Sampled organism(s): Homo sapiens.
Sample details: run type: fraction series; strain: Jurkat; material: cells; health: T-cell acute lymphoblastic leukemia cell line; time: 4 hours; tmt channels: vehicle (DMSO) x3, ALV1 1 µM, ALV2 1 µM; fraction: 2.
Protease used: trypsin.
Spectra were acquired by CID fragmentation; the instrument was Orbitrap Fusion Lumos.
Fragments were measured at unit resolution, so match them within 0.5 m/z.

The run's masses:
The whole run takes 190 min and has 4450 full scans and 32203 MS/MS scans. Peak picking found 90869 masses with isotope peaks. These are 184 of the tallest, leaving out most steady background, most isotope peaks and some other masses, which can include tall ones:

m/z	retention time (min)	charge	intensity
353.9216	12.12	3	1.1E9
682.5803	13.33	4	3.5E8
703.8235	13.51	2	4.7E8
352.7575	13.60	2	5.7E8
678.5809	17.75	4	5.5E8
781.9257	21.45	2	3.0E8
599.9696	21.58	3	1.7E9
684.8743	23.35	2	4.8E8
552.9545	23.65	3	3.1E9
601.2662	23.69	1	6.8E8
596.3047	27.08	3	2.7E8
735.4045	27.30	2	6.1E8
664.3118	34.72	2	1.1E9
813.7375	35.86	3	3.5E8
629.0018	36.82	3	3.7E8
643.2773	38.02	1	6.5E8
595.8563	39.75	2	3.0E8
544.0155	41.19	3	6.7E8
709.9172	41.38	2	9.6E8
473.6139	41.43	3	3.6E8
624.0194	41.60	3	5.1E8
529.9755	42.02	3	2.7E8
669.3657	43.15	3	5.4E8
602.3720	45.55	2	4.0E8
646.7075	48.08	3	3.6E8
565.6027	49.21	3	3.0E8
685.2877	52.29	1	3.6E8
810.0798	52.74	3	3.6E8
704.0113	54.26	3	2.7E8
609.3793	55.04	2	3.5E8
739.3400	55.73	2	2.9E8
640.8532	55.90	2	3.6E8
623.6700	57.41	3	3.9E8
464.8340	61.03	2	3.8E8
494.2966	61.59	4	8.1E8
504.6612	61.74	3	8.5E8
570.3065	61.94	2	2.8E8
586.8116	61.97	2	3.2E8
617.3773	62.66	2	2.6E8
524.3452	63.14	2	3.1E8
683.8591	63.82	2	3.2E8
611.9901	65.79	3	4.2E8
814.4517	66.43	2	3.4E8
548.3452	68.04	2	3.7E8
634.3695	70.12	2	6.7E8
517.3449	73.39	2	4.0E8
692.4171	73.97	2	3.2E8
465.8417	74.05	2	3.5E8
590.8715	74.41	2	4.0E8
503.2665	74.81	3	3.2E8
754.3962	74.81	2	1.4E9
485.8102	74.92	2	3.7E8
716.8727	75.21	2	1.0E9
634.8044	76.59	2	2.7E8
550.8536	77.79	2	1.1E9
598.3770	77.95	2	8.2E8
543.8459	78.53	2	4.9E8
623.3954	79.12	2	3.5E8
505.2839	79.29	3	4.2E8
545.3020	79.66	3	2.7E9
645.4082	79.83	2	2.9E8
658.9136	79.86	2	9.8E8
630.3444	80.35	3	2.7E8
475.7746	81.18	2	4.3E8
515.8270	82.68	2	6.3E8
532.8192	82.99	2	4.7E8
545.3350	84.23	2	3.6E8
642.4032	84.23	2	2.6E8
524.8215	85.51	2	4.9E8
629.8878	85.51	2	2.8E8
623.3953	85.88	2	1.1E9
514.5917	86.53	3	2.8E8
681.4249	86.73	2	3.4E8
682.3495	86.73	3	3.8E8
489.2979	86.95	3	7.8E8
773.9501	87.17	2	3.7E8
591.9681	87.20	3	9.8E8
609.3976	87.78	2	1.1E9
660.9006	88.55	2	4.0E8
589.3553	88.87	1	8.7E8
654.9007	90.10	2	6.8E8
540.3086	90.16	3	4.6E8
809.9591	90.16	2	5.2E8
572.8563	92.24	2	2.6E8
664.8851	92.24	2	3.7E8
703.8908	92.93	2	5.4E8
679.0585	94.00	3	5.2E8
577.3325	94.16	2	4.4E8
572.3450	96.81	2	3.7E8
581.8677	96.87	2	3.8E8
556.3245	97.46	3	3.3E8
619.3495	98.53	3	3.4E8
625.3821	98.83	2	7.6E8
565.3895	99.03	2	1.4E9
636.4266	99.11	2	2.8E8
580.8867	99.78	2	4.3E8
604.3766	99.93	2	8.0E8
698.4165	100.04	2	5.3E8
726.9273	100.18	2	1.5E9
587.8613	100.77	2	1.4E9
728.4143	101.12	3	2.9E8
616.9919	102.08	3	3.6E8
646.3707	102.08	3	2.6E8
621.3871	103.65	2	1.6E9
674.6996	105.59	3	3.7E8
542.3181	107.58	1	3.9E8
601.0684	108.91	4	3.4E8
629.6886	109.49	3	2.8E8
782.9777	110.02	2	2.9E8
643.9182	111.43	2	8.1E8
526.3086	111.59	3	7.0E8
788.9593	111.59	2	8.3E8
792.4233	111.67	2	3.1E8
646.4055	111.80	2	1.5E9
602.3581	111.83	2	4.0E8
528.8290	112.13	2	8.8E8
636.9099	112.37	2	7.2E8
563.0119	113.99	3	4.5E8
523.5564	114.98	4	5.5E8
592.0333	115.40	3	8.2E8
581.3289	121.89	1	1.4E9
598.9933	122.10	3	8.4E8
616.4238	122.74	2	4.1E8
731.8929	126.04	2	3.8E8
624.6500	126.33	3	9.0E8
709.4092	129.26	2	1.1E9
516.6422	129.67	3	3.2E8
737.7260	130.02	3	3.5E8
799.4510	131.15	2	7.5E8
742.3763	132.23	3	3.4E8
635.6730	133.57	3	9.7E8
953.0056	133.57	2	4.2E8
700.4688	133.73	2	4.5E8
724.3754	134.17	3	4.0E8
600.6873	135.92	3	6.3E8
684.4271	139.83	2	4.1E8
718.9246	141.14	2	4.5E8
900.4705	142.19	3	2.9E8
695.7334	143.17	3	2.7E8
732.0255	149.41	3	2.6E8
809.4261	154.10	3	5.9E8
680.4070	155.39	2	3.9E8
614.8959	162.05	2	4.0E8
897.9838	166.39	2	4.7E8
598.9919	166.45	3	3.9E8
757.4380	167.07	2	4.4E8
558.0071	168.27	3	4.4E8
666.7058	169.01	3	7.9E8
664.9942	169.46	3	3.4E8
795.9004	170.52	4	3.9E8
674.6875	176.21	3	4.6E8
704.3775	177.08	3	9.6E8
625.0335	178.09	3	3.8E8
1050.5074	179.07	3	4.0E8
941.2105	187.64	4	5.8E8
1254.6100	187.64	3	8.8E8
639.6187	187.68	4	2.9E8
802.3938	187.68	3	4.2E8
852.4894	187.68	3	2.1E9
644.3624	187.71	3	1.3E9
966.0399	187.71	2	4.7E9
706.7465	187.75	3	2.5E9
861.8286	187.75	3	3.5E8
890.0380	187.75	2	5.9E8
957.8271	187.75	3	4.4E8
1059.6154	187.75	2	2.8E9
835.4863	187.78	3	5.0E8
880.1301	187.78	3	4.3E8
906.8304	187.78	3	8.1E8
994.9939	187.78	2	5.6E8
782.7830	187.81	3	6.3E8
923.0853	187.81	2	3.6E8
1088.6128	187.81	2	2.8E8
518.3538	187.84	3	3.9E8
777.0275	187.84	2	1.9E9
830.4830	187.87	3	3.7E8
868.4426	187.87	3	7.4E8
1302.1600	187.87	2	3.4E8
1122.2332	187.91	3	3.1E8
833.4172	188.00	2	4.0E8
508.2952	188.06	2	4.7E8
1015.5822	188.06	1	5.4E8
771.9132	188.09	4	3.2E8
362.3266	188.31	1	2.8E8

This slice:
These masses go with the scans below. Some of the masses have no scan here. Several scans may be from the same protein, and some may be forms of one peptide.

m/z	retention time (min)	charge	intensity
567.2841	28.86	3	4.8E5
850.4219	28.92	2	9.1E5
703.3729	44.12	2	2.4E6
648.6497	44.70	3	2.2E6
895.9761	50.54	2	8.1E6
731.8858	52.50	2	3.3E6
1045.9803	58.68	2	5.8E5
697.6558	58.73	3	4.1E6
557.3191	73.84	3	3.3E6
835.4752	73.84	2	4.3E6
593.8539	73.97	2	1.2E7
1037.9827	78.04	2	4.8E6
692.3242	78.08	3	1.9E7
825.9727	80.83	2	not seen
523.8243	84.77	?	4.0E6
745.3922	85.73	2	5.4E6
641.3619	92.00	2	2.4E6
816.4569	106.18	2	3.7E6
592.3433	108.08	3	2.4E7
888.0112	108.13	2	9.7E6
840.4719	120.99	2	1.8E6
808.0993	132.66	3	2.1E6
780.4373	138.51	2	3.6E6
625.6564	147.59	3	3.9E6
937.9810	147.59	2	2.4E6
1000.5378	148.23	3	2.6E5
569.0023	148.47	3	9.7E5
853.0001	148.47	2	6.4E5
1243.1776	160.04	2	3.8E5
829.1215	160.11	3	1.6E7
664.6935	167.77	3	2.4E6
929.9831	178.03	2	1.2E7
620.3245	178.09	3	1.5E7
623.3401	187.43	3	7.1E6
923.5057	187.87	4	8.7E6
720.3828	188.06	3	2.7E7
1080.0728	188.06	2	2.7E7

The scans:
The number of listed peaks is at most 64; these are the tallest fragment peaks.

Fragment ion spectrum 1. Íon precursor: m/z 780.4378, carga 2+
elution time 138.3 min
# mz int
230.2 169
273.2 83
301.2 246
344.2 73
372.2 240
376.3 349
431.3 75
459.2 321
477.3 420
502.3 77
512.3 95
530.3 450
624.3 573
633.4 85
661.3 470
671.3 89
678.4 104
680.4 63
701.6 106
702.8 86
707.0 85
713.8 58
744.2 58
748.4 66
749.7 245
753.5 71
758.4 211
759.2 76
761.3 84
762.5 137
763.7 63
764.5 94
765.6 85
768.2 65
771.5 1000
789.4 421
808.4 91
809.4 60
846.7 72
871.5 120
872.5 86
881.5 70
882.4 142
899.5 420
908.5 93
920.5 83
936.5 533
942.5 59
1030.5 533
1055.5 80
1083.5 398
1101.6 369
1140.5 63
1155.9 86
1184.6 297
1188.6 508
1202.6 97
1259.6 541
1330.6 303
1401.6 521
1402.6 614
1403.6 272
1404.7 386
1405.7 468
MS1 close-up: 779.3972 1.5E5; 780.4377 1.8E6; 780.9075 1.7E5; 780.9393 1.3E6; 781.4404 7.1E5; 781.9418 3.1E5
Matched peaks:
y1	376.3
y2	477.3
y3	624.3
y5	899.5
y6	1030.5
y7	1101.6
y8	1188.6
y9	1259.6
b1	301.2
b2	372.2
b3	459.2
b4	530.3
b5	661.3
b6	789.4
b7	936.5
b8	1083.5
b9	1184.6
y4-H2O	753.5
y5-H2O	881.5
y5-NH3	882.4
b4-H2O	512.3
a1	273.2
a2	344.2
a3	431.3
a4	502.3
a7	908.5
a8	1055.5
Possible identities:
  [TMT6plex]-AASAMQFFTK[TMT6plex], 99%
From: GTP cyclohydrolase 1 (GCH1, P30793)

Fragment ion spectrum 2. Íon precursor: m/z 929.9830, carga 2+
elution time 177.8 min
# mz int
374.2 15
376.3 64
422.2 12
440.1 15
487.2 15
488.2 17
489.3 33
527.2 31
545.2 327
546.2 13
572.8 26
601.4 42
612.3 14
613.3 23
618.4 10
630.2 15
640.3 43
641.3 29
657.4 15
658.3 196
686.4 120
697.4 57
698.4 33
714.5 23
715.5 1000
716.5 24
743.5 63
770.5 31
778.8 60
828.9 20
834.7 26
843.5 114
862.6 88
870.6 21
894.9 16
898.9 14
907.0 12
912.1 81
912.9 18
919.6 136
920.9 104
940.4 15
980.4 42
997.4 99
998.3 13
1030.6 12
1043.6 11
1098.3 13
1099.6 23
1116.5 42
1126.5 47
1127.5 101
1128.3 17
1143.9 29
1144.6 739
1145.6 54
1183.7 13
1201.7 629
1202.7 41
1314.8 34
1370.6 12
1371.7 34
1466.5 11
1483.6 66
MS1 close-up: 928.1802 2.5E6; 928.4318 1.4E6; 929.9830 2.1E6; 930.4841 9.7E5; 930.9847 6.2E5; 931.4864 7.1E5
Matched peaks:
y1	376.3
y2	489.3
y3	618.4
y4	715.5
y5	862.6
y6	919.6
y9	1201.7
y10	1314.8
y11	1371.7
y11++	686.4
y12++	743.5
y14++	843.5
b3	374.2
b5	545.2
b6	658.3
b9	940.4
b10	997.4
b13	1370.6
b14	1483.6
b5-H2O	527.2
b6-H2O	640.3
b10-NH3	980.4
b11-H2O	1126.5
b11-NH3	1127.5
a11	1116.5
y8 or b11	1144.6
precursor-H2O++	920.9
b5 iso1	546.2
y4 iso1	716.5
b10 iso1	998.3
b11-NH3 iso1	1128.3
y9 iso1	1202.7
Possible identities:
  [Acetyl]-MEANGLGPQGFPELK[TMT6plex], 99%
From: Uroporphyrinogen decarboxylase (UROD, P06132)

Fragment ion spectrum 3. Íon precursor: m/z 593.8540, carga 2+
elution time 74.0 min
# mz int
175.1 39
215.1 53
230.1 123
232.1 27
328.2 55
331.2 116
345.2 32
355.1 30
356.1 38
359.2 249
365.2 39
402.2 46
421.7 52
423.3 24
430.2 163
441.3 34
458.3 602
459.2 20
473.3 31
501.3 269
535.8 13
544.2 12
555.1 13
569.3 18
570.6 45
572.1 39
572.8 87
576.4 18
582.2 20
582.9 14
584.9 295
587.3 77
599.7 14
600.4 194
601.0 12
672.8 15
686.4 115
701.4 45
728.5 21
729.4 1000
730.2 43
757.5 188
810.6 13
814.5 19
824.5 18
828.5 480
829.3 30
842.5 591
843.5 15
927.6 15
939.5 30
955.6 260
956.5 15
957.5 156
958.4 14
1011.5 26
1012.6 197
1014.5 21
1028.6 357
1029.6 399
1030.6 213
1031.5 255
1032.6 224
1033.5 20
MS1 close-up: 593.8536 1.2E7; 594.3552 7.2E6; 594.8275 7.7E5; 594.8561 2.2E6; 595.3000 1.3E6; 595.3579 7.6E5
Matched peaks:
y1	175.1
y2	232.1
y3	345.2
y4	458.3
y4++	230.1
y5	587.3
y6	686.4
y7	757.5
y8	828.5
b1	359.2
b2	430.2
b3	501.3
b4	600.4
b5	729.4
b6	842.5
b7	955.6
b8	1012.6
y2-NH3	215.1
y3-NH3	328.2
y4-NH3	441.3
b6-H2O	824.5
a1	331.2
a2	402.2
a3	473.3
a5	701.4
precursor-H2O++	584.9
y4 iso1	459.2
y8 iso1	829.3
b6 iso1	843.5
b7 iso1	956.5
Possible identities:
  [TMT6plex]-EAAVELLGR, 99%
From: Nipped-B-like protein (NIPBL, Q6KC79)

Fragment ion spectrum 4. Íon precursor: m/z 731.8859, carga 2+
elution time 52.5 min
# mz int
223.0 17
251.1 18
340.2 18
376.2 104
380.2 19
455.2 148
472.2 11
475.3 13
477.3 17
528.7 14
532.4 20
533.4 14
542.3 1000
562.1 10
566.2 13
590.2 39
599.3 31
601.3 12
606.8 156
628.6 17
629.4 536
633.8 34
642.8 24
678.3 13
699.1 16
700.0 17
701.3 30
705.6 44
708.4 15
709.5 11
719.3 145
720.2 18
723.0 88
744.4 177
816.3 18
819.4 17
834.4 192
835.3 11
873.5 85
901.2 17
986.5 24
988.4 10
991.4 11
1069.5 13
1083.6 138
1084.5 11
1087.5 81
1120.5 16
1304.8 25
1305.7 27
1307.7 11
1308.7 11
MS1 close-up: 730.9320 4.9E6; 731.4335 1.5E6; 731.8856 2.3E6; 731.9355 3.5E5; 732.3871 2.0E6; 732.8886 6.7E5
Matched peaks:
y1	376.2
y2	475.3
y3	532.4
y4	629.4
y5	744.4
y6	873.5
y7	986.5
y8	1083.6
y8++	542.3
y9++	606.8
b5	590.2
b6	719.3
b7	834.4
b9	988.4
b10	1087.5
b6-H2O	701.3
precursor-H2O++	723.0
b6 iso1	720.2
b7 iso1	835.3
y8 iso1	1084.5
Possible identities:
  SYEPLEDPGVK[TMT6plex], 99%
From: Transaldolase (TALDO1, P37837)

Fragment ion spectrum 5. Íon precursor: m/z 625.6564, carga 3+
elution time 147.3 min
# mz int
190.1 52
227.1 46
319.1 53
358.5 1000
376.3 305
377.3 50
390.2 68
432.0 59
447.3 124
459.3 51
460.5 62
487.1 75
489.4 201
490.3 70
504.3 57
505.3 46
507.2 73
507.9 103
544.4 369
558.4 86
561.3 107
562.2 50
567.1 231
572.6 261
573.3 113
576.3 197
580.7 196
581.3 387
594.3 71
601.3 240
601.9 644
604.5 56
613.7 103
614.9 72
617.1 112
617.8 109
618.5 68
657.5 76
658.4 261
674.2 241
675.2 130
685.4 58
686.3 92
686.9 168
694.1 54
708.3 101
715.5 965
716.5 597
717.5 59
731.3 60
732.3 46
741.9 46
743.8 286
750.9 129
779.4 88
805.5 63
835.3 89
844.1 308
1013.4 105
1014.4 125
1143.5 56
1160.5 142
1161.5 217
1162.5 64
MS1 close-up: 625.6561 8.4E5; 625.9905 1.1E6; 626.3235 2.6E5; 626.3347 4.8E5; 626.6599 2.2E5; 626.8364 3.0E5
Against scan 2, this peptide measures about 16.00 Da heavier. The peaks in common include that scan's y1, y2, y3, y4, y11++ and y12++. Shifted by that mass: scan 2's b3 to 390.2, b5 to 561.3, b6 to 674.2, b10 to 1013.4.
Matched peaks:
y1	376.3
y2	489.4
y3	618.5
y4	715.5
y4++	358.5
y5++	432.0
y6++	460.5
y9++	601.3
y10++	658.4
y11++	686.9
y12++	743.8
y13++	779.4
b1	190.1
b2	319.1
b3	390.2
b4	504.3
b5	561.3
b6	674.2
b7	731.3
b10	1013.4
b10++	507.2
b11	1160.5
b11++	580.7
b4-NH3	487.1
b11-NH3	1143.5
y1 iso1	377.3
y2 iso1	490.3
b5 iso1	562.2
b6 iso1	675.2
Possible identities:
  [Acetyl]-M[Oxidation]EANGLGPQGFPELK[TMT6plex], 99%
From: Uroporphyrinogen decarboxylase (UROD, P06132)

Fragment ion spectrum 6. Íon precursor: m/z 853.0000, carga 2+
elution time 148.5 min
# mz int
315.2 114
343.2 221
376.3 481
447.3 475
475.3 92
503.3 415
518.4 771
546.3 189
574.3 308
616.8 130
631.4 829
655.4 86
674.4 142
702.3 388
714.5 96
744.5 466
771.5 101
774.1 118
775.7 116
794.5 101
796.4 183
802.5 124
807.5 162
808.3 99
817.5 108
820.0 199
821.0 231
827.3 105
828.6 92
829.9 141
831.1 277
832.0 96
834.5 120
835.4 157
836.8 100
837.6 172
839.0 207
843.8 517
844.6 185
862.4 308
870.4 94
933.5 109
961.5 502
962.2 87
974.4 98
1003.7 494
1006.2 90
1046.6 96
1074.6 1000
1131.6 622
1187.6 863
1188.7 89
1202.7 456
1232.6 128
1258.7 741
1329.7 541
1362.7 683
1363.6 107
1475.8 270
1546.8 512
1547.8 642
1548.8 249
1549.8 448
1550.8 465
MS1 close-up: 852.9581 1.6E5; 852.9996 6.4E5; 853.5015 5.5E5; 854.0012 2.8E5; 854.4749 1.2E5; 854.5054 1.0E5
Matched peaks:
y1	376.3
y2	447.3
y3	518.4
y4	631.4
y5	744.5
y7	1003.7
y9	1131.6
y10	1202.7
y11	1362.7
b1	343.2
b2	503.3
b3	574.3
b5	702.3
b6	862.4
b7	961.5
b9	1187.6
b10	1258.7
b11	1329.7
a1	315.2
a2	475.3
a3	546.3
a5	674.4
a7	933.5
a8	1046.6
b8 or y8	1074.6
precursor-H2O++	843.8
b9 iso1	1188.7
y11 iso1	1363.6
Possible identities:
  [TMT6plex]-LC[Carbamidomethyl]AGAC[Carbamidomethyl]VLLAAK[TMT6plex], 99%
From: CDK5 and ABL1 enzyme substrate 1 (CABLES1, Q8TDN4) (or a close relative)

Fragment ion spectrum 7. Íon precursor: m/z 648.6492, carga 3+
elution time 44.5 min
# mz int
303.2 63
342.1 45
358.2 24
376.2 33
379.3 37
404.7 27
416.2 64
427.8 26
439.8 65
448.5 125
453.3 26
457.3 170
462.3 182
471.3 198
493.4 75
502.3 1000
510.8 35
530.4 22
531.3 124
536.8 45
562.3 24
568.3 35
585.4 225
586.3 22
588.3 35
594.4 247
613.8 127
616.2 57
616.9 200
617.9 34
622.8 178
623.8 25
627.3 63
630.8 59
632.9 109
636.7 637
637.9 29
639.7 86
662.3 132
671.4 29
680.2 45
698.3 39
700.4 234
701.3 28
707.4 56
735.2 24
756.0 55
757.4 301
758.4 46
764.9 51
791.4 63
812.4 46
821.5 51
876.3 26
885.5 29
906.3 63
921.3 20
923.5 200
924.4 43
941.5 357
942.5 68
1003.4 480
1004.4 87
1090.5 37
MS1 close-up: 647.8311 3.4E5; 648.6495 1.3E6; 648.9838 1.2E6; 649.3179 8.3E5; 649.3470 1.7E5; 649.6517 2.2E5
Matched peaks:
y2	303.2
y3	416.2
y4	531.3
y5	662.3
y6	791.4
y7	906.3
y8	1003.4
y8++	502.3
y9	1090.5
y10++	594.4
y11++	622.8
b1	358.2
b2	457.3
b4	700.4
b5	757.4
b7	941.5
b7++	471.3
b11++	707.4
b12++	764.9
b13++	821.5
b14++	885.5
y11-H2O++	613.8
b7-H2O	923.5
b7-H2O++	462.3
b10-H2O++	632.9
b3 or y10-H2O++	585.4
b4 iso1	701.3
b5 iso1	758.4
b7 iso1	942.5
y8 iso1	1004.4
Possible identities:
  [TMT6plex]-QVQN[Deamidated]GPSPDEMDIQR, 98%
From: Ena/VASP-like protein (EVL, Q9UI08)

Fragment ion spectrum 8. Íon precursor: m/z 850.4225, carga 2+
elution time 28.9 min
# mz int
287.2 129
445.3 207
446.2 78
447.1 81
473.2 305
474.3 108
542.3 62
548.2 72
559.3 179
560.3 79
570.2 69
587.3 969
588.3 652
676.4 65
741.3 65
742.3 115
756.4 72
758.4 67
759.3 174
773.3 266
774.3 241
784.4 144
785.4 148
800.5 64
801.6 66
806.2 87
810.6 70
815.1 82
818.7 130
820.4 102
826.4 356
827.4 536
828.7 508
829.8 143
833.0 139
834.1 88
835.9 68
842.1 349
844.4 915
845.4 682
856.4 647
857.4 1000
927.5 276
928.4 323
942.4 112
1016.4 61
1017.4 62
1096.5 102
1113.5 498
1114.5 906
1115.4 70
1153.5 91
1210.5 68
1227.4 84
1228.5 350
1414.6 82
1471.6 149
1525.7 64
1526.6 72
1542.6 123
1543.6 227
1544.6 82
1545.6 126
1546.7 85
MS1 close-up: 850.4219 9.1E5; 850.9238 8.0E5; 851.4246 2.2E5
Matched peaks:
y4	447.1
y5	548.2
y6	676.4
y7	773.3
y8	844.4
y10	1016.4
y11	1113.5
y12	1227.4
b1	287.2
b2	473.2
b3	587.3
b5	741.3
b6	856.4
b7	927.5
b13	1525.7
y7-NH3	756.4
y9-NH3	942.4
y11-NH3	1096.5
y12-NH3	1210.5
b3-NH3	570.2
a2	445.3
a3	559.3
b2 iso1	474.3
b13 iso1	1526.6
Possible identities:
  [TMT6plex]-GWNPGDAPQTSQGR, 99%
From: Zinc finger protein 276 (ZNF276, Q8N554)

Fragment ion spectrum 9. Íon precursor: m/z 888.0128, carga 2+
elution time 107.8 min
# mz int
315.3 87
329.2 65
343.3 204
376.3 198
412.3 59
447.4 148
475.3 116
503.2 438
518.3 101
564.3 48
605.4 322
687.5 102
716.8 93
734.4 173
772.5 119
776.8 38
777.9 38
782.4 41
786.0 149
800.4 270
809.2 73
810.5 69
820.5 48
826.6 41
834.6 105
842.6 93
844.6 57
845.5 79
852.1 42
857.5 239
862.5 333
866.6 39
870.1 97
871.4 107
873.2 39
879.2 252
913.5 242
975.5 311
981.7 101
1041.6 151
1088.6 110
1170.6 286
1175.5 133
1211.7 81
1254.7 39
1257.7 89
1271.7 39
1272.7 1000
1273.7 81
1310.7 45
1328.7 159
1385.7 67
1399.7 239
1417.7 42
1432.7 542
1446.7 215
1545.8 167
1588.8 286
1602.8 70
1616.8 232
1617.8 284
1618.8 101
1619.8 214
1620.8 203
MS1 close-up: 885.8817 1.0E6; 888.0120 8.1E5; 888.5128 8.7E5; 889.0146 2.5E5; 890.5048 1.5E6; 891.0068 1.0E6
Matched peaks:
y1	376.3
y2	447.4
y3	518.3
y4	605.4
y5	734.4
y6	862.5
y7	975.5
y8	1088.6
y10	1272.7
y11	1432.7
y11++	716.8
b1	343.3
b2	503.2
b4	687.5
b5	800.4
b6	913.5
b7	1041.6
b8	1170.6
b9	1257.7
b10	1328.7
b11	1399.7
y6-H2O	844.6
y6-NH3	845.5
y10-H2O	1254.7
b5-H2O	782.4
b10-H2O	1310.7
a1	315.3
a2	475.3
a5	772.5
precursor-H2O++	879.2
y10 iso1	1273.7
Possible identities:
  [TMT6plex]-LC[Carbamidomethyl]PSLIQESAAK[TMT6plex], 99%
From: tRNA-dihydrouridine(47) synthase [NAD(P)(+)]-like (DUS3L, Q96G46)

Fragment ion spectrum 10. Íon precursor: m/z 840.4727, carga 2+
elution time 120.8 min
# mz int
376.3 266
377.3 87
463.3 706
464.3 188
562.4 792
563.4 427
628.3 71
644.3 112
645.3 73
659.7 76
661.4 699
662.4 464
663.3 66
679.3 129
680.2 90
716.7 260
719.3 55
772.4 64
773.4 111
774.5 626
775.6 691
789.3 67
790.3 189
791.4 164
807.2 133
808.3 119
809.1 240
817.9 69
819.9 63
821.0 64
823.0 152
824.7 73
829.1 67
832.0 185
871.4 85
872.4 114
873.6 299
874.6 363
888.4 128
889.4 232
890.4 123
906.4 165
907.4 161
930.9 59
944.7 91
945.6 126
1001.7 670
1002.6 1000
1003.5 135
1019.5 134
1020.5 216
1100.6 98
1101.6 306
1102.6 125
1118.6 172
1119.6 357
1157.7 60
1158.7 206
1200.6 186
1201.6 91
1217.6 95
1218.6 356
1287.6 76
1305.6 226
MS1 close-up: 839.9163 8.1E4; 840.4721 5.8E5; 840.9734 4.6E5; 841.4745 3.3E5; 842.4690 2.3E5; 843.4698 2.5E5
Matched peaks:
y1	376.3
y2	463.3
y3	562.4
y4	661.4
y5	774.5
y6	873.6
y7	944.7
y8	1001.7
y10	1157.7
y11++	659.7
b6	679.3
b9	906.4
b10	1019.5
b11	1118.6
b12	1217.6
b7-NH3	719.3
b8-H2O	789.3
b8-NH3	790.3
b9-H2O	888.4
b9-NH3	889.4
b11-NH3	1101.6
b12-NH3	1200.6
b13-NH3	1287.6
b11-H2O or y9	1100.6
y1 iso1	377.3
y2 iso1	464.3
b9-NH3 iso1	890.4
b11-NH3 iso1	1102.6
b12-NH3 iso1	1201.6
Possible identities:
  TFNC[Carbamidomethyl]GVGAVLVVSK[TMT6plex], 99%
From: Trifunctional purine biosynthetic protein adenosine-3 (GART, P22102)

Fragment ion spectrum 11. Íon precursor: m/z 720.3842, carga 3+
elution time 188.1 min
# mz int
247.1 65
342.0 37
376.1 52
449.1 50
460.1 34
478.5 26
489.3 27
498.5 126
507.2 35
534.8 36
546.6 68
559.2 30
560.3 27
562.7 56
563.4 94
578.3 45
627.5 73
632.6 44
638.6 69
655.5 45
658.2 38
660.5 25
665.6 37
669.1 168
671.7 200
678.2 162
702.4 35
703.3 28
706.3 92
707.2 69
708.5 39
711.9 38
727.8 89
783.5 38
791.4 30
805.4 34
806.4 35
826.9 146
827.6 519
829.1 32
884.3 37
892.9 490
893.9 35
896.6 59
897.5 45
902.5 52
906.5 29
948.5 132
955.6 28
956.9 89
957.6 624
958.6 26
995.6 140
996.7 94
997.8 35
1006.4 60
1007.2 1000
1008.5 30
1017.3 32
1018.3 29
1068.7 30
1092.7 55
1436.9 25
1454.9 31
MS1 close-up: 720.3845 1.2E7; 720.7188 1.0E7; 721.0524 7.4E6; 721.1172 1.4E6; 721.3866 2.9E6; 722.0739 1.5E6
Matched peaks:
y2	247.1
y3	376.1
y4	507.2
y5	578.3
y6	706.3
y7	805.4
y8	906.5
b5	783.5
b6	896.6
b7	995.6
b7++	498.5
b9++	627.5
b10++	678.2
b11++	727.8
b12++	791.4
b13++	826.9
b14++	892.9
b15++	956.9
b10-H2O++	669.1
b15-H2O++ or b15-NH3++	948.5
b7 iso1	996.7
Possible identities:
  [TMT6plex]-PLTLELVEETVQAMEVE, 90%
From: Proteasome subunit beta type-10 (PSMB10, P40306)

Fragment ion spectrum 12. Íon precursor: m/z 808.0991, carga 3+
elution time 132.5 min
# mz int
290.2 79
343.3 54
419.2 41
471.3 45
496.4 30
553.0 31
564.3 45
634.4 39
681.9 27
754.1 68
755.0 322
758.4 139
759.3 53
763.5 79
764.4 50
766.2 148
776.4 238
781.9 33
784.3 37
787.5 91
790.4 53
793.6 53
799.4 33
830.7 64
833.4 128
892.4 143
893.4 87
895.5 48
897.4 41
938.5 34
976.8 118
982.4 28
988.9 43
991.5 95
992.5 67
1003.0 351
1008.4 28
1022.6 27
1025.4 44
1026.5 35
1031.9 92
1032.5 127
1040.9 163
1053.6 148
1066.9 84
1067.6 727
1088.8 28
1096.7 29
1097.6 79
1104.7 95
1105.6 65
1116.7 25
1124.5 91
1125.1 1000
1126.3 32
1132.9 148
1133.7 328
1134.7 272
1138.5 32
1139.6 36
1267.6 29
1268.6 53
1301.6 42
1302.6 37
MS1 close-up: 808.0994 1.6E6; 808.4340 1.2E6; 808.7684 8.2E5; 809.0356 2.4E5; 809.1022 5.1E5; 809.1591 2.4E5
Matched peaks:
y2	290.2
y3	419.2
y6	758.4
y12++	766.2
y15++	976.8
y16++	1040.9
b1	343.3
b2	471.3
b4	763.5
b5	892.4
b6	991.5
b7	1104.7
b8	1267.6
b10++	755.0
b11++	833.4
b14++	1003.0
b15++	1067.6
b16++	1124.5
y7-NH3	897.4
b9-H2O++	681.9
y6 iso1	759.3
b4 iso1	764.4
b5 iso1	893.4
b6 iso1	992.5
b7 iso1	1105.6
Possible identities:
  [TMT6plex]-IQYEEVLYIQRPIEEDR, 99%
From: ATPase family AAA domain-containing protein 2B (ATAD2B, Q9ULI0)

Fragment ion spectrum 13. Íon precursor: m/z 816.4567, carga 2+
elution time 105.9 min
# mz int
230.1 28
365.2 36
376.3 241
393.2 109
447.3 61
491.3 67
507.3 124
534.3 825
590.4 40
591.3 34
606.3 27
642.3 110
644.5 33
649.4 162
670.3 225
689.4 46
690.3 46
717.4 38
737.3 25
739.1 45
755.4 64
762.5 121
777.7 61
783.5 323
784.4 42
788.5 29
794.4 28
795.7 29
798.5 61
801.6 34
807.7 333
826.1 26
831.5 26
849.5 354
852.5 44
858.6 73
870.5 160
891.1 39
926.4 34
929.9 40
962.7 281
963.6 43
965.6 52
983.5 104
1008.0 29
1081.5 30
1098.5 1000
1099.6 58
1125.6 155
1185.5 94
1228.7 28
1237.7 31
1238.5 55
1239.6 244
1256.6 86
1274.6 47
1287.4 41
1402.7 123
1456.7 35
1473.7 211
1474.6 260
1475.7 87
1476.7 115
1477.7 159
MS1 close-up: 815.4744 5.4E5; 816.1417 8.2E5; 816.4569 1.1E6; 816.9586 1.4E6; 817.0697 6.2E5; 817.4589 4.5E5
Matched peaks:
y1	376.3
y2	447.3
y3	534.3
y4	649.4
y5	762.5
y6	849.5
y7	962.7
y8	1125.6
y9	1239.6
b1	393.2
b2	507.3
b3	670.3
b4	783.5
b5	870.5
b6	983.5
b7	1098.5
b8	1185.5
b9	1256.6
y6-H2O	831.5
b5-H2O	852.5
b6-H2O	965.6
b7-NH3	1081.5
b9-H2O	1238.5
a1	365.2
a3	642.3
a4	755.4
a9	1228.7
precursor-H2O++	807.7
b4 iso1	784.4
y7 iso1	963.6
b7 iso1	1099.6
Possible identities:
  [TMT6plex]-YNYLSLDSAK[TMT6plex], 99%
From: Unconventional myosin-Ib (MYO1B, O43795)

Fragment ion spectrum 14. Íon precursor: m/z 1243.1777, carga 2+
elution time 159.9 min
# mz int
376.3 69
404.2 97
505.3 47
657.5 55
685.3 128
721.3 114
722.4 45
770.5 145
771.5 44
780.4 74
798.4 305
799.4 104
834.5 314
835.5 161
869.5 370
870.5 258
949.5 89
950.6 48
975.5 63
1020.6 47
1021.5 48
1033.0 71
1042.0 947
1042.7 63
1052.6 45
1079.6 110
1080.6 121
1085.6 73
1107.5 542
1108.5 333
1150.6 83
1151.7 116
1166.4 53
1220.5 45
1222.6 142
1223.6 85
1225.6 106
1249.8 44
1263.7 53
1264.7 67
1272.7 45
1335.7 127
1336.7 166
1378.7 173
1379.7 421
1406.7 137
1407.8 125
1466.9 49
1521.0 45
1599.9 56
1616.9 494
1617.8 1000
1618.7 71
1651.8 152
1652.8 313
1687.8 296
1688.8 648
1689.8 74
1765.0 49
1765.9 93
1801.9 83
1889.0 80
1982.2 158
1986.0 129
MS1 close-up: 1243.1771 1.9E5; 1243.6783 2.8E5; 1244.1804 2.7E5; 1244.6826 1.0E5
Matched peaks:
y2	505.3
y4	721.3
y5	834.5
y6	949.5
y7	1020.6
y8	1107.5
y9	1222.6
y10	1335.7
y11	1406.7
y13	1616.9
y14	1687.8
y18++	1042.0
b2	404.2
b5	685.3
b6	798.4
b7	869.5
b9	1079.6
b10	1150.6
b11	1263.7
b12	1378.7
b15	1651.8
b16	1765.0
y13-NH3	1599.9
b6-H2O	780.4
a5	657.5
a6	770.5
y4 iso1	722.4
b6 iso1	799.4
y5 iso1	835.5
b7 iso1	870.5
y6 iso1	950.6
y8 iso1	1108.5
y9 iso1	1223.6
y11 iso1	1407.8
Possible identities:
  [TMT6plex]-SSPPSIAPLALDSADLSEEK[TMT6plex], 99%
From: Eukaryotic translation initiation factor 2D (EIF2D, P41214)

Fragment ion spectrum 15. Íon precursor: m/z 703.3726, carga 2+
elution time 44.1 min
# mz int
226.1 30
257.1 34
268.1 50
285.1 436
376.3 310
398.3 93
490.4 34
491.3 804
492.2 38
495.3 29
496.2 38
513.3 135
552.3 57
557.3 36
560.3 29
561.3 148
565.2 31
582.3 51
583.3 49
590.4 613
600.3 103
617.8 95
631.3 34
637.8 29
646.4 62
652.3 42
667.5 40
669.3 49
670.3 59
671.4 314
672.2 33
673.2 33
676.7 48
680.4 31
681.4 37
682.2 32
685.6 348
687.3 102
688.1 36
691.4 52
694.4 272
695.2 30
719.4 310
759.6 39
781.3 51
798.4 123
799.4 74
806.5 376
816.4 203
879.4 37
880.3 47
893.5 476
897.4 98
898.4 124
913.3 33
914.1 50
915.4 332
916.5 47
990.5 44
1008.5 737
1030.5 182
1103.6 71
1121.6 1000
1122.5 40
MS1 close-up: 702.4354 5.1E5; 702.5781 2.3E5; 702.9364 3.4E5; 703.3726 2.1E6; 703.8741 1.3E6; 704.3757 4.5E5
Matched peaks:
y1	376.3
y2	491.3
y3	590.4
y4	719.4
y5	806.5
y6	893.5
y7	1008.5
y8	1121.6
y8++	561.3
y9++	617.8
y10++	646.4
b3	285.1
b4	398.3
b5	513.3
b6	600.3
b7	687.3
b8	816.4
b9	915.4
b10	1030.5
y7-H2O	990.5
y8-H2O	1103.6
b3-NH3	268.1
b5-H2O	495.3
b6-H2O	582.3
b7-H2O	669.3
b7-NH3	670.3
b8-H2O	798.4
b9-H2O	897.4
b9-NH3	898.4
a3	257.1
precursor-H2O++	694.4
y2 iso1	492.2
b7 iso1	688.1
b9 iso1	916.5
y8 iso1	1122.5
Possible identities:
  NGILDSSEVDK[TMT6plex], 99%
From: Diacylglycerol kinase alpha (DGKA, P23743)

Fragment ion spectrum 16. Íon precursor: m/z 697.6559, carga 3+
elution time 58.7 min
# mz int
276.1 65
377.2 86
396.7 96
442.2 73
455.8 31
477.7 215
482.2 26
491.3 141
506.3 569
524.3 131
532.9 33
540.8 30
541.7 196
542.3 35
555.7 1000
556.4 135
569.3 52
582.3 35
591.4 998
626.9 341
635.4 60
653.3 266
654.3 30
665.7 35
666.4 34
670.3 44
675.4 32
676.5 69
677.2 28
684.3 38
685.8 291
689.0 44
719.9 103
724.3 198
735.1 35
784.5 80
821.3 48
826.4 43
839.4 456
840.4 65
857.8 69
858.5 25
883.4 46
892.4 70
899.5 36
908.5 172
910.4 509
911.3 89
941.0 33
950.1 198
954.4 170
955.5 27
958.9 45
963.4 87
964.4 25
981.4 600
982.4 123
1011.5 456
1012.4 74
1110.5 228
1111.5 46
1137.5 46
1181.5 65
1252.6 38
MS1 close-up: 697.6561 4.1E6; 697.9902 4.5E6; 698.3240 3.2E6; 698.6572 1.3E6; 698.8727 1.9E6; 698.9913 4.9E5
Matched peaks:
y2	276.1
y3	377.2
y4	524.3
y5	653.3
y6	724.3
y7	839.4
y8	910.4
y8++	455.8
y9	981.4
y9++	491.3
y10++	540.8
y11	1137.5
y11++	569.3
b2	506.3
b3	666.4
b4	826.4
b5	883.4
b6	954.4
b6++	477.7
b7	1011.5
b8	1110.5
b8++	555.7
b9	1181.5
b9++	591.4
b10	1252.6
b10++	626.9
b11++	684.3
b12++	719.9
b14++	857.8
b15++	908.5
b16++	958.9
y5-H2O	635.4
y7-H2O	821.3
y8-H2O	892.4
y9-H2O	963.4
b9-H2O++	582.3
b11-H2O++	675.4
b15-H2O++	899.5
b16-H2O++	950.1
y5 iso1	654.3
y7 iso1	840.4
y8 iso1	911.3
b6 iso1	955.5
y9 iso1	982.4
b7 iso1	1012.4
b8 iso1	1111.5
Possible identities:
  [TMT6plex]-IYC[Carbamidomethyl]C[Carbamidomethyl]GAGVAADAEM[Oxidation]TTR, 99%
From: Proteasome subunit beta type-10 (PSMB10, P40306)

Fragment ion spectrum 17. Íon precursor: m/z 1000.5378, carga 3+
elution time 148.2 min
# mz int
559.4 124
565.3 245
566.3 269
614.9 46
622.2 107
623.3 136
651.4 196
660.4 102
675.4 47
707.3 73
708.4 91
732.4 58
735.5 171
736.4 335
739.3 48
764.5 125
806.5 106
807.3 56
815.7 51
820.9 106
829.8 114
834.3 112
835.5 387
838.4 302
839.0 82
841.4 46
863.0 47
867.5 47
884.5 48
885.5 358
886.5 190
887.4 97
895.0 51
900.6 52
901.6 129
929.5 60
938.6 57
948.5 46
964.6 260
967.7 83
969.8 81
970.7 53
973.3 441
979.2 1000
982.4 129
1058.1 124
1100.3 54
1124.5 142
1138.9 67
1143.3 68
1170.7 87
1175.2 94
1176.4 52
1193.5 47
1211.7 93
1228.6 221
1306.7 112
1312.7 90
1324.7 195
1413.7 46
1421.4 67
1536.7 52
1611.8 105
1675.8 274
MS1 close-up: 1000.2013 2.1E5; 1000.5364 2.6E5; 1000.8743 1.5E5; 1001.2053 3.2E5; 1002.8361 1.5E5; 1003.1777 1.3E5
Matched peaks:
y3	651.4
y4	764.5
y5	901.6
y9++	675.4
y10++	732.4
y12	1675.8
y12++	838.4
y13++	895.0
y14++	938.6
y17++	1058.1
y19++	1170.7
b3	559.4
b4	660.4
b6	885.5
b7	982.4
b9	1124.5
b10	1211.7
b11	1324.7
b13	1536.7
b20++	1175.2
b22++	1312.7
y5-NH3	884.5
y14-H2O++	929.5
b7-H2O	964.6
b10-H2O	1193.5
b11-H2O	1306.7
b6 iso1	886.5
Possible identities:
  [TMT6plex]-SLETPQPAASLPDNTM[Oxidation]VTHLFQK[TMT6plex], 99%
From: Serine/threonine-protein phosphatase 6 regulatory subunit 2 (PPP6R2, O75170)

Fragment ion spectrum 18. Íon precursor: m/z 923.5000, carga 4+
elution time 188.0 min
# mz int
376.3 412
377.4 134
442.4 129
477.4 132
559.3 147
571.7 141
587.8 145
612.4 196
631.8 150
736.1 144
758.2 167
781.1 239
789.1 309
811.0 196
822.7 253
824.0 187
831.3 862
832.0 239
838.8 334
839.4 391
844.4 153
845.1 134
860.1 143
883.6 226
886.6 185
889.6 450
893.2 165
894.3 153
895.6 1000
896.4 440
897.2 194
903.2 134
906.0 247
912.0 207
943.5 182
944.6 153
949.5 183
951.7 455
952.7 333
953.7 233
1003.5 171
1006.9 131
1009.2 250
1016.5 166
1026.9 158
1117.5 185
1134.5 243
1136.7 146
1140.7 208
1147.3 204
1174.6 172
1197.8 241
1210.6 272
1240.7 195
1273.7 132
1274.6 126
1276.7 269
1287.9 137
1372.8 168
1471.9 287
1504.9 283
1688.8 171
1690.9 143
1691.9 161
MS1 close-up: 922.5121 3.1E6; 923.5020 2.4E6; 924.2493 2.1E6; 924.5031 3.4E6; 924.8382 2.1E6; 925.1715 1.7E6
Matched peaks:
y1	376.3
y12++	831.3
y21++	1287.9
b8	1117.5
b9	1174.6
b10	1273.7
b13++	789.1
b14++	838.8
b16++	951.7
b17++	1016.5
y1 iso1	377.4
b10 iso1	1274.6
Possible identities:
  [TMT6plex]-TSLLDNMIGVGDMVLLEPLNEETFINNLK[TMT6plex], 90%
From: Unconventional myosin-Ib (MYO1B, O43795)

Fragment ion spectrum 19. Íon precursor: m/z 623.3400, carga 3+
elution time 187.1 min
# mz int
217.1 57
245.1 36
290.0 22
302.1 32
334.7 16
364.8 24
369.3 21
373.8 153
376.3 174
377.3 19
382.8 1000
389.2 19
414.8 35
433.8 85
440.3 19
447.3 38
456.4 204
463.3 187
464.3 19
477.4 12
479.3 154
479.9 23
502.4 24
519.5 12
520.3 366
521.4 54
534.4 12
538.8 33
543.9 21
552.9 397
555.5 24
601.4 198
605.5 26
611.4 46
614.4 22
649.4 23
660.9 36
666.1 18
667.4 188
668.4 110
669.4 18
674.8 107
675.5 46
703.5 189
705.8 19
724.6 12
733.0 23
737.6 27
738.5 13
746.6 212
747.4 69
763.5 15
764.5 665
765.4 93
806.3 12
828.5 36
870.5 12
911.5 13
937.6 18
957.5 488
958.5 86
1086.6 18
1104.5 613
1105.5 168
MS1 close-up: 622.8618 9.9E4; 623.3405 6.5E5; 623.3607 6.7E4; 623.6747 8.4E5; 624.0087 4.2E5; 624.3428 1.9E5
Matched peaks:
y1	376.3
y2	463.3
y3	520.3
y4	667.4
y5	764.5
y5++	382.8
y6	911.5
y6++	456.4
b2	440.3
b3	555.5
b5	828.5
b6	957.5
b6++	479.3
b7	1104.5
b7++	552.9
b9++	674.8
b10++	703.5
y3-H2O	502.4
y4-H2O	649.4
y6-H2O++	447.3
b7-H2O++	543.9
y1 iso1	377.3
y2 iso1	464.3
y3 iso1	521.4
y5 iso1	765.4
b6 iso1	958.5
b7 iso1	1105.5
Possible identities:
  [TMT6plex]-PLDIC[Carbamidomethyl]EFPFGSK[TMT6plex], 99%
From: Mothers against decapentaplegic homolog 5 (SMAD5, Q99717)

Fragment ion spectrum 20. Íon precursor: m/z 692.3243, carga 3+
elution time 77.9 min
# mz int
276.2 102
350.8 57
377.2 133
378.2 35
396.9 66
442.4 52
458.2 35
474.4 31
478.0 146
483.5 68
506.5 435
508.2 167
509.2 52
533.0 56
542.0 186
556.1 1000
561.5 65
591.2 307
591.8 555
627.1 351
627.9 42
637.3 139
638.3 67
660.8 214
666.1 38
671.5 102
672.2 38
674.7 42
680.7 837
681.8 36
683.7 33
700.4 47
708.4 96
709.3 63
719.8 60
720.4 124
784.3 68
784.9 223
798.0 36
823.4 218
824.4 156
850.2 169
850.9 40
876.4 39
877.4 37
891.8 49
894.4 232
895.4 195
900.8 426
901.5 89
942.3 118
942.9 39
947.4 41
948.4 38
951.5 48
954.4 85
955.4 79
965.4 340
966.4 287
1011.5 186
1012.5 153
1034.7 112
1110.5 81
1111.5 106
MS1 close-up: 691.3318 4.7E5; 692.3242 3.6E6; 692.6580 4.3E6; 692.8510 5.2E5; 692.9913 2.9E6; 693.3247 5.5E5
Compared with scan 16, the neutral mass is about 15.99 Da lighter. Shared peaks include scan 16's b7, b8, b8++, b9++, b10++, b12++, y2 and y3. Shifted by that mass, divided by the ion's charge: scan 16's b14++ to 850.2, b15++ to 900.8, y4 to 508.2, y5 to 637.3, y6 to 708.4.
Matched peaks:
y2	276.2
y3	377.2
y4	508.2
y5	637.3
y6	708.4
y7	823.4
y8	894.4
y9	965.4
y9++	483.5
b6	954.4
b7	1011.5
b8	1110.5
b8++	556.1
b9++	591.2
b10++	627.1
b12++	719.8
b13++	784.3
b14++	850.2
b15++	900.8
y8-H2O	876.4
y9-H2O	947.4
b2 or b7++	506.5
y3 iso1	378.2
y4 iso1	509.2
Possible identities:
  [TMT6plex]-IYC[Carbamidomethyl]C[Carbamidomethyl]GAGVAADAEMTTR, 99%
From: Proteasome subunit beta type-10 (PSMB10, P40306)

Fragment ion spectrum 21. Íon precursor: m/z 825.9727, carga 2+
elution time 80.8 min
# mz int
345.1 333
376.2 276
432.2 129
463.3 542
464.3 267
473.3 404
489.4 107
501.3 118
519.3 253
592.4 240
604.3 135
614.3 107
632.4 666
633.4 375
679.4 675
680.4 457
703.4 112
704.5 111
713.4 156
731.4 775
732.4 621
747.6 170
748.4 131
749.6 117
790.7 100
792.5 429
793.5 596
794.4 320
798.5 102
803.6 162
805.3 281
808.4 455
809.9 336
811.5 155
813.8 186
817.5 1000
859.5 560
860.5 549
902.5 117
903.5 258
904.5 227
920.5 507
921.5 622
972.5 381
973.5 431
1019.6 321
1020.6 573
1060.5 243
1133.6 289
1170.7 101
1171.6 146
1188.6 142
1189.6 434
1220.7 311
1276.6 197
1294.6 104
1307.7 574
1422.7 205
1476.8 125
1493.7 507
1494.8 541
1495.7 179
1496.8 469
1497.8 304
Matched peaks:
y1	376.2
y2	463.3
y3	592.4
y4	679.4
y5	792.5
y6	920.5
y7	1019.6
b1	345.1
b2	432.2
b3	519.3
b4	632.4
b5	731.4
b6	859.5
b7	972.5
b9	1188.6
y6-H2O	902.5
y6-NH3	903.5
b4-H2O	614.3
b5-H2O	713.4
b9-H2O	1170.7
b9-NH3	1171.6
a4	604.3
a5	703.4
b3-H2O or y7-H2O++	501.3
Possible identities:
  [TMT6plex]-DSSLVQLSESK[TMT6plex], 99%
From: Calcium-binding and coiled-coil domain-containing protein 1 (CALCOCO1, Q9P1Z2)

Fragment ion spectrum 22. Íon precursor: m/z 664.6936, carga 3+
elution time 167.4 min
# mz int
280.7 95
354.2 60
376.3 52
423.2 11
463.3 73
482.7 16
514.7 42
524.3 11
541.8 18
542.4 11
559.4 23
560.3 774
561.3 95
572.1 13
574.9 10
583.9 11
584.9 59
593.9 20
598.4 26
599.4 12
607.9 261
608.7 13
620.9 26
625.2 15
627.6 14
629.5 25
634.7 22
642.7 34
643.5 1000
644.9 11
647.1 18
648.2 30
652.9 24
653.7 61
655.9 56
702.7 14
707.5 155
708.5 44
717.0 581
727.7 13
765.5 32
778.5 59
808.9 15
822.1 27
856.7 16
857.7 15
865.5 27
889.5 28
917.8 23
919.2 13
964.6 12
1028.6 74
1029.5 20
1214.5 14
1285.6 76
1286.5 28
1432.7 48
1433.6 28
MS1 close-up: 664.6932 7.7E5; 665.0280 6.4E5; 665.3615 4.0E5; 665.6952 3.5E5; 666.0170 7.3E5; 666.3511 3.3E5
Matched peaks:
y1	376.3
y2	463.3
y3	560.3
y3++	280.7
y4	707.5
y4++	354.2
y5	778.5
y6	964.6
b6	865.5
b7	1028.6
b7++	514.7
b8++	607.9
b9	1285.6
b9++	643.5
b10	1432.7
b10++	717.0
b11++	765.5
y3 iso1	561.3
y4 iso1	708.5
b7 iso1	1029.5
b9 iso1	1286.5
b10 iso1	1433.6
Possible identities:
  [TMT6plex]-IGTSNYYWAFPSK[TMT6plex], 99%
From: Meiotic nuclear division protein 1 homolog (MND1, Q9BWT6)

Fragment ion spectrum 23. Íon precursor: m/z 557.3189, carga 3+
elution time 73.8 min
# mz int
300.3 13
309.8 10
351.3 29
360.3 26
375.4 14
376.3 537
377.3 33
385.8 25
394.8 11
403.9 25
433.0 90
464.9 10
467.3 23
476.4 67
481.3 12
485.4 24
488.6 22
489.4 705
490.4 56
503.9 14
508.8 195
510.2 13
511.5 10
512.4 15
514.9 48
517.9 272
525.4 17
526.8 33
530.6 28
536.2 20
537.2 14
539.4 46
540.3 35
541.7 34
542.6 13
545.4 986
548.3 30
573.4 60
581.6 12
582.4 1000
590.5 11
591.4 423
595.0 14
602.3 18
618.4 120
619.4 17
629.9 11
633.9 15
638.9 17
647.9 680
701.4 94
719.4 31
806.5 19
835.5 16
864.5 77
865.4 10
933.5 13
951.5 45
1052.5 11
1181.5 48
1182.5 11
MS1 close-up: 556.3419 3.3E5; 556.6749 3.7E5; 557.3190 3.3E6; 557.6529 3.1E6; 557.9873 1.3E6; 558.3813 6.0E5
Matched peaks:
y1	376.3
y2	489.4
y3	618.4
y4	719.4
y4++	360.3
y5	806.5
y5++	403.9
y6++	485.4
b5	701.4
b6	864.5
b6++	433.0
b7	951.5
b8	1052.5
b8++	526.8
b9	1181.5
b9++	591.4
b10++	647.9
b7-H2O++	467.3
b8-H2O++	517.9
b9-H2O++	582.4
y1 iso1	377.3
y2 iso1	490.4
y3 iso1	619.4
b6 iso1	865.4
b9 iso1	1182.5
Possible identities:
  [TMT6plex]-VGSEVYSTEIK[TMT6plex], 99%
From: RuvB-like 1 (RUVBL1, Q9Y265)

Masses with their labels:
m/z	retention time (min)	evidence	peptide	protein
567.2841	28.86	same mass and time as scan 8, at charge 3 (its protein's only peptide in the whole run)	[TMT6plex]-GWNPGDAPQTSQGR	ZNF276 (rests on one peptide)
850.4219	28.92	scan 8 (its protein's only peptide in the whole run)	[TMT6plex]-GWNPGDAPQTSQGR	ZNF276 (rests on one peptide)
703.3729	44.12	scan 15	NGILDSSEVDK[TMT6plex]	DGKA
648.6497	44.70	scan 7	[TMT6plex]-QVQN[Deamidated]GPSPDEMDIQR	EVL
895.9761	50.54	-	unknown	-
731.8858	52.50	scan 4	SYEPLEDPGVK[TMT6plex]	TALDO1
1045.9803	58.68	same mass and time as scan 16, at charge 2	[TMT6plex]-IYC[Carbamidomethyl]C[Carbamidomethyl]GAGVAADAEM[Oxidation]TTR	PSMB10
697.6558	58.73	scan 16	[TMT6plex]-IYC[Carbamidomethyl]C[Carbamidomethyl]GAGVAADAEM[Oxidation]TTR	PSMB10
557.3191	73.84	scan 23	[TMT6plex]-VGSEVYSTEIK[TMT6plex]	RUVBL1
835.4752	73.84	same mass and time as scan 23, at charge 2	[TMT6plex]-VGSEVYSTEIK[TMT6plex]	RUVBL1
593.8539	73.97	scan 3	[TMT6plex]-EAAVELLGR	NIPBL
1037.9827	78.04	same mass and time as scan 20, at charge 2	[TMT6plex]-IYC[Carbamidomethyl]C[Carbamidomethyl]GAGVAADAEMTTR	PSMB10
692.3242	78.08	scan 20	[TMT6plex]-IYC[Carbamidomethyl]C[Carbamidomethyl]GAGVAADAEMTTR	PSMB10
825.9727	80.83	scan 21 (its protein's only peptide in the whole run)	[TMT6plex]-DSSLVQLSESK[TMT6plex]	CALCOCO1 (rests on one peptide)
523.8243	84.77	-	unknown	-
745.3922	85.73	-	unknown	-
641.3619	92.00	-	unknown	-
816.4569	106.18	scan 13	[TMT6plex]-YNYLSLDSAK[TMT6plex]	MYO1B
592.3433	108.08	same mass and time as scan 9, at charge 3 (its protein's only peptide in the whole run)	[TMT6plex]-LC[Carbamidomethyl]PSLIQESAAK[TMT6plex]	DUS3L (rests on one peptide)
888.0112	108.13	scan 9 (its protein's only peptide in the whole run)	[TMT6plex]-LC[Carbamidomethyl]PSLIQESAAK[TMT6plex]	DUS3L (rests on one peptide)
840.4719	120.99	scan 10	TFNC[Carbamidomethyl]GVGAVLVVSK[TMT6plex]	GART
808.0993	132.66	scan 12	[TMT6plex]-IQYEEVLYIQRPIEEDR	ATAD2B
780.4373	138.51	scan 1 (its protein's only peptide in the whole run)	[TMT6plex]-AASAMQFFTK[TMT6plex]	GCH1 (rests on one peptide)
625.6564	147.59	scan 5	[Acetyl]-M[Oxidation]EANGLGPQGFPELK[TMT6plex]	UROD
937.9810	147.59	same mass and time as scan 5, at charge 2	[Acetyl]-M[Oxidation]EANGLGPQGFPELK[TMT6plex]	UROD
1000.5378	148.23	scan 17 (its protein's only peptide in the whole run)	[TMT6plex]-SLETPQPAASLPDNTM[Oxidation]VTHLFQK[TMT6plex]	PPP6R2 (rests on one peptide)
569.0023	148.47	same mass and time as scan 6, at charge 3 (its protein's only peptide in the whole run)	[TMT6plex]-LC[Carbamidomethyl]AGAC[Carbamidomethyl]VLLAAK[TMT6plex]	CABLES1 (or a close relative) (rests on one peptide)
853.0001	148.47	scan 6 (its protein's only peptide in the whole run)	[TMT6plex]-LC[Carbamidomethyl]AGAC[Carbamidomethyl]VLLAAK[TMT6plex]	CABLES1 (or a close relative) (rests on one peptide)
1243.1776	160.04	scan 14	[TMT6plex]-SSPPSIAPLALDSADLSEEK[TMT6plex]	EIF2D
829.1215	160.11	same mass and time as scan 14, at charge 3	[TMT6plex]-SSPPSIAPLALDSADLSEEK[TMT6plex]	EIF2D
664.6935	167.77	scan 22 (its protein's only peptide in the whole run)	[TMT6plex]-IGTSNYYWAFPSK[TMT6plex]	MND1 (rests on one peptide)
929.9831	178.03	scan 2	[Acetyl]-MEANGLGPQGFPELK[TMT6plex]	UROD
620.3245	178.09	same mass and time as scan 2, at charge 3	[Acetyl]-MEANGLGPQGFPELK[TMT6plex]	UROD
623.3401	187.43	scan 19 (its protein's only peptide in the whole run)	[TMT6plex]-PLDIC[Carbamidomethyl]EFPFGSK[TMT6plex]	SMAD5 (rests on one peptide)
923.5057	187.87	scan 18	[TMT6plex]-TSLLDNMIGVGDMVLLEPLNEETFINNLK[TMT6plex]	MYO1B
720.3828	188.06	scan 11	[TMT6plex]-PLTLELVEETVQAMEVE	PSMB10
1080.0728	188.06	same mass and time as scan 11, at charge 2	[TMT6plex]-PLTLELVEETVQAMEVE	PSMB10

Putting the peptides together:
- Scans 11, 16 and 20: 2 peptides of Proteasome subunit beta type-10 (PSMB10, P40306). These scans cover residues 80-96 and 257-273 of its 273 residues.
- Scans 13 and 18: 2 peptides of Unconventional myosin-Ib (MYO1B, O43795). These scans cover residues 8-36 and 232-241 of its 1136 residues.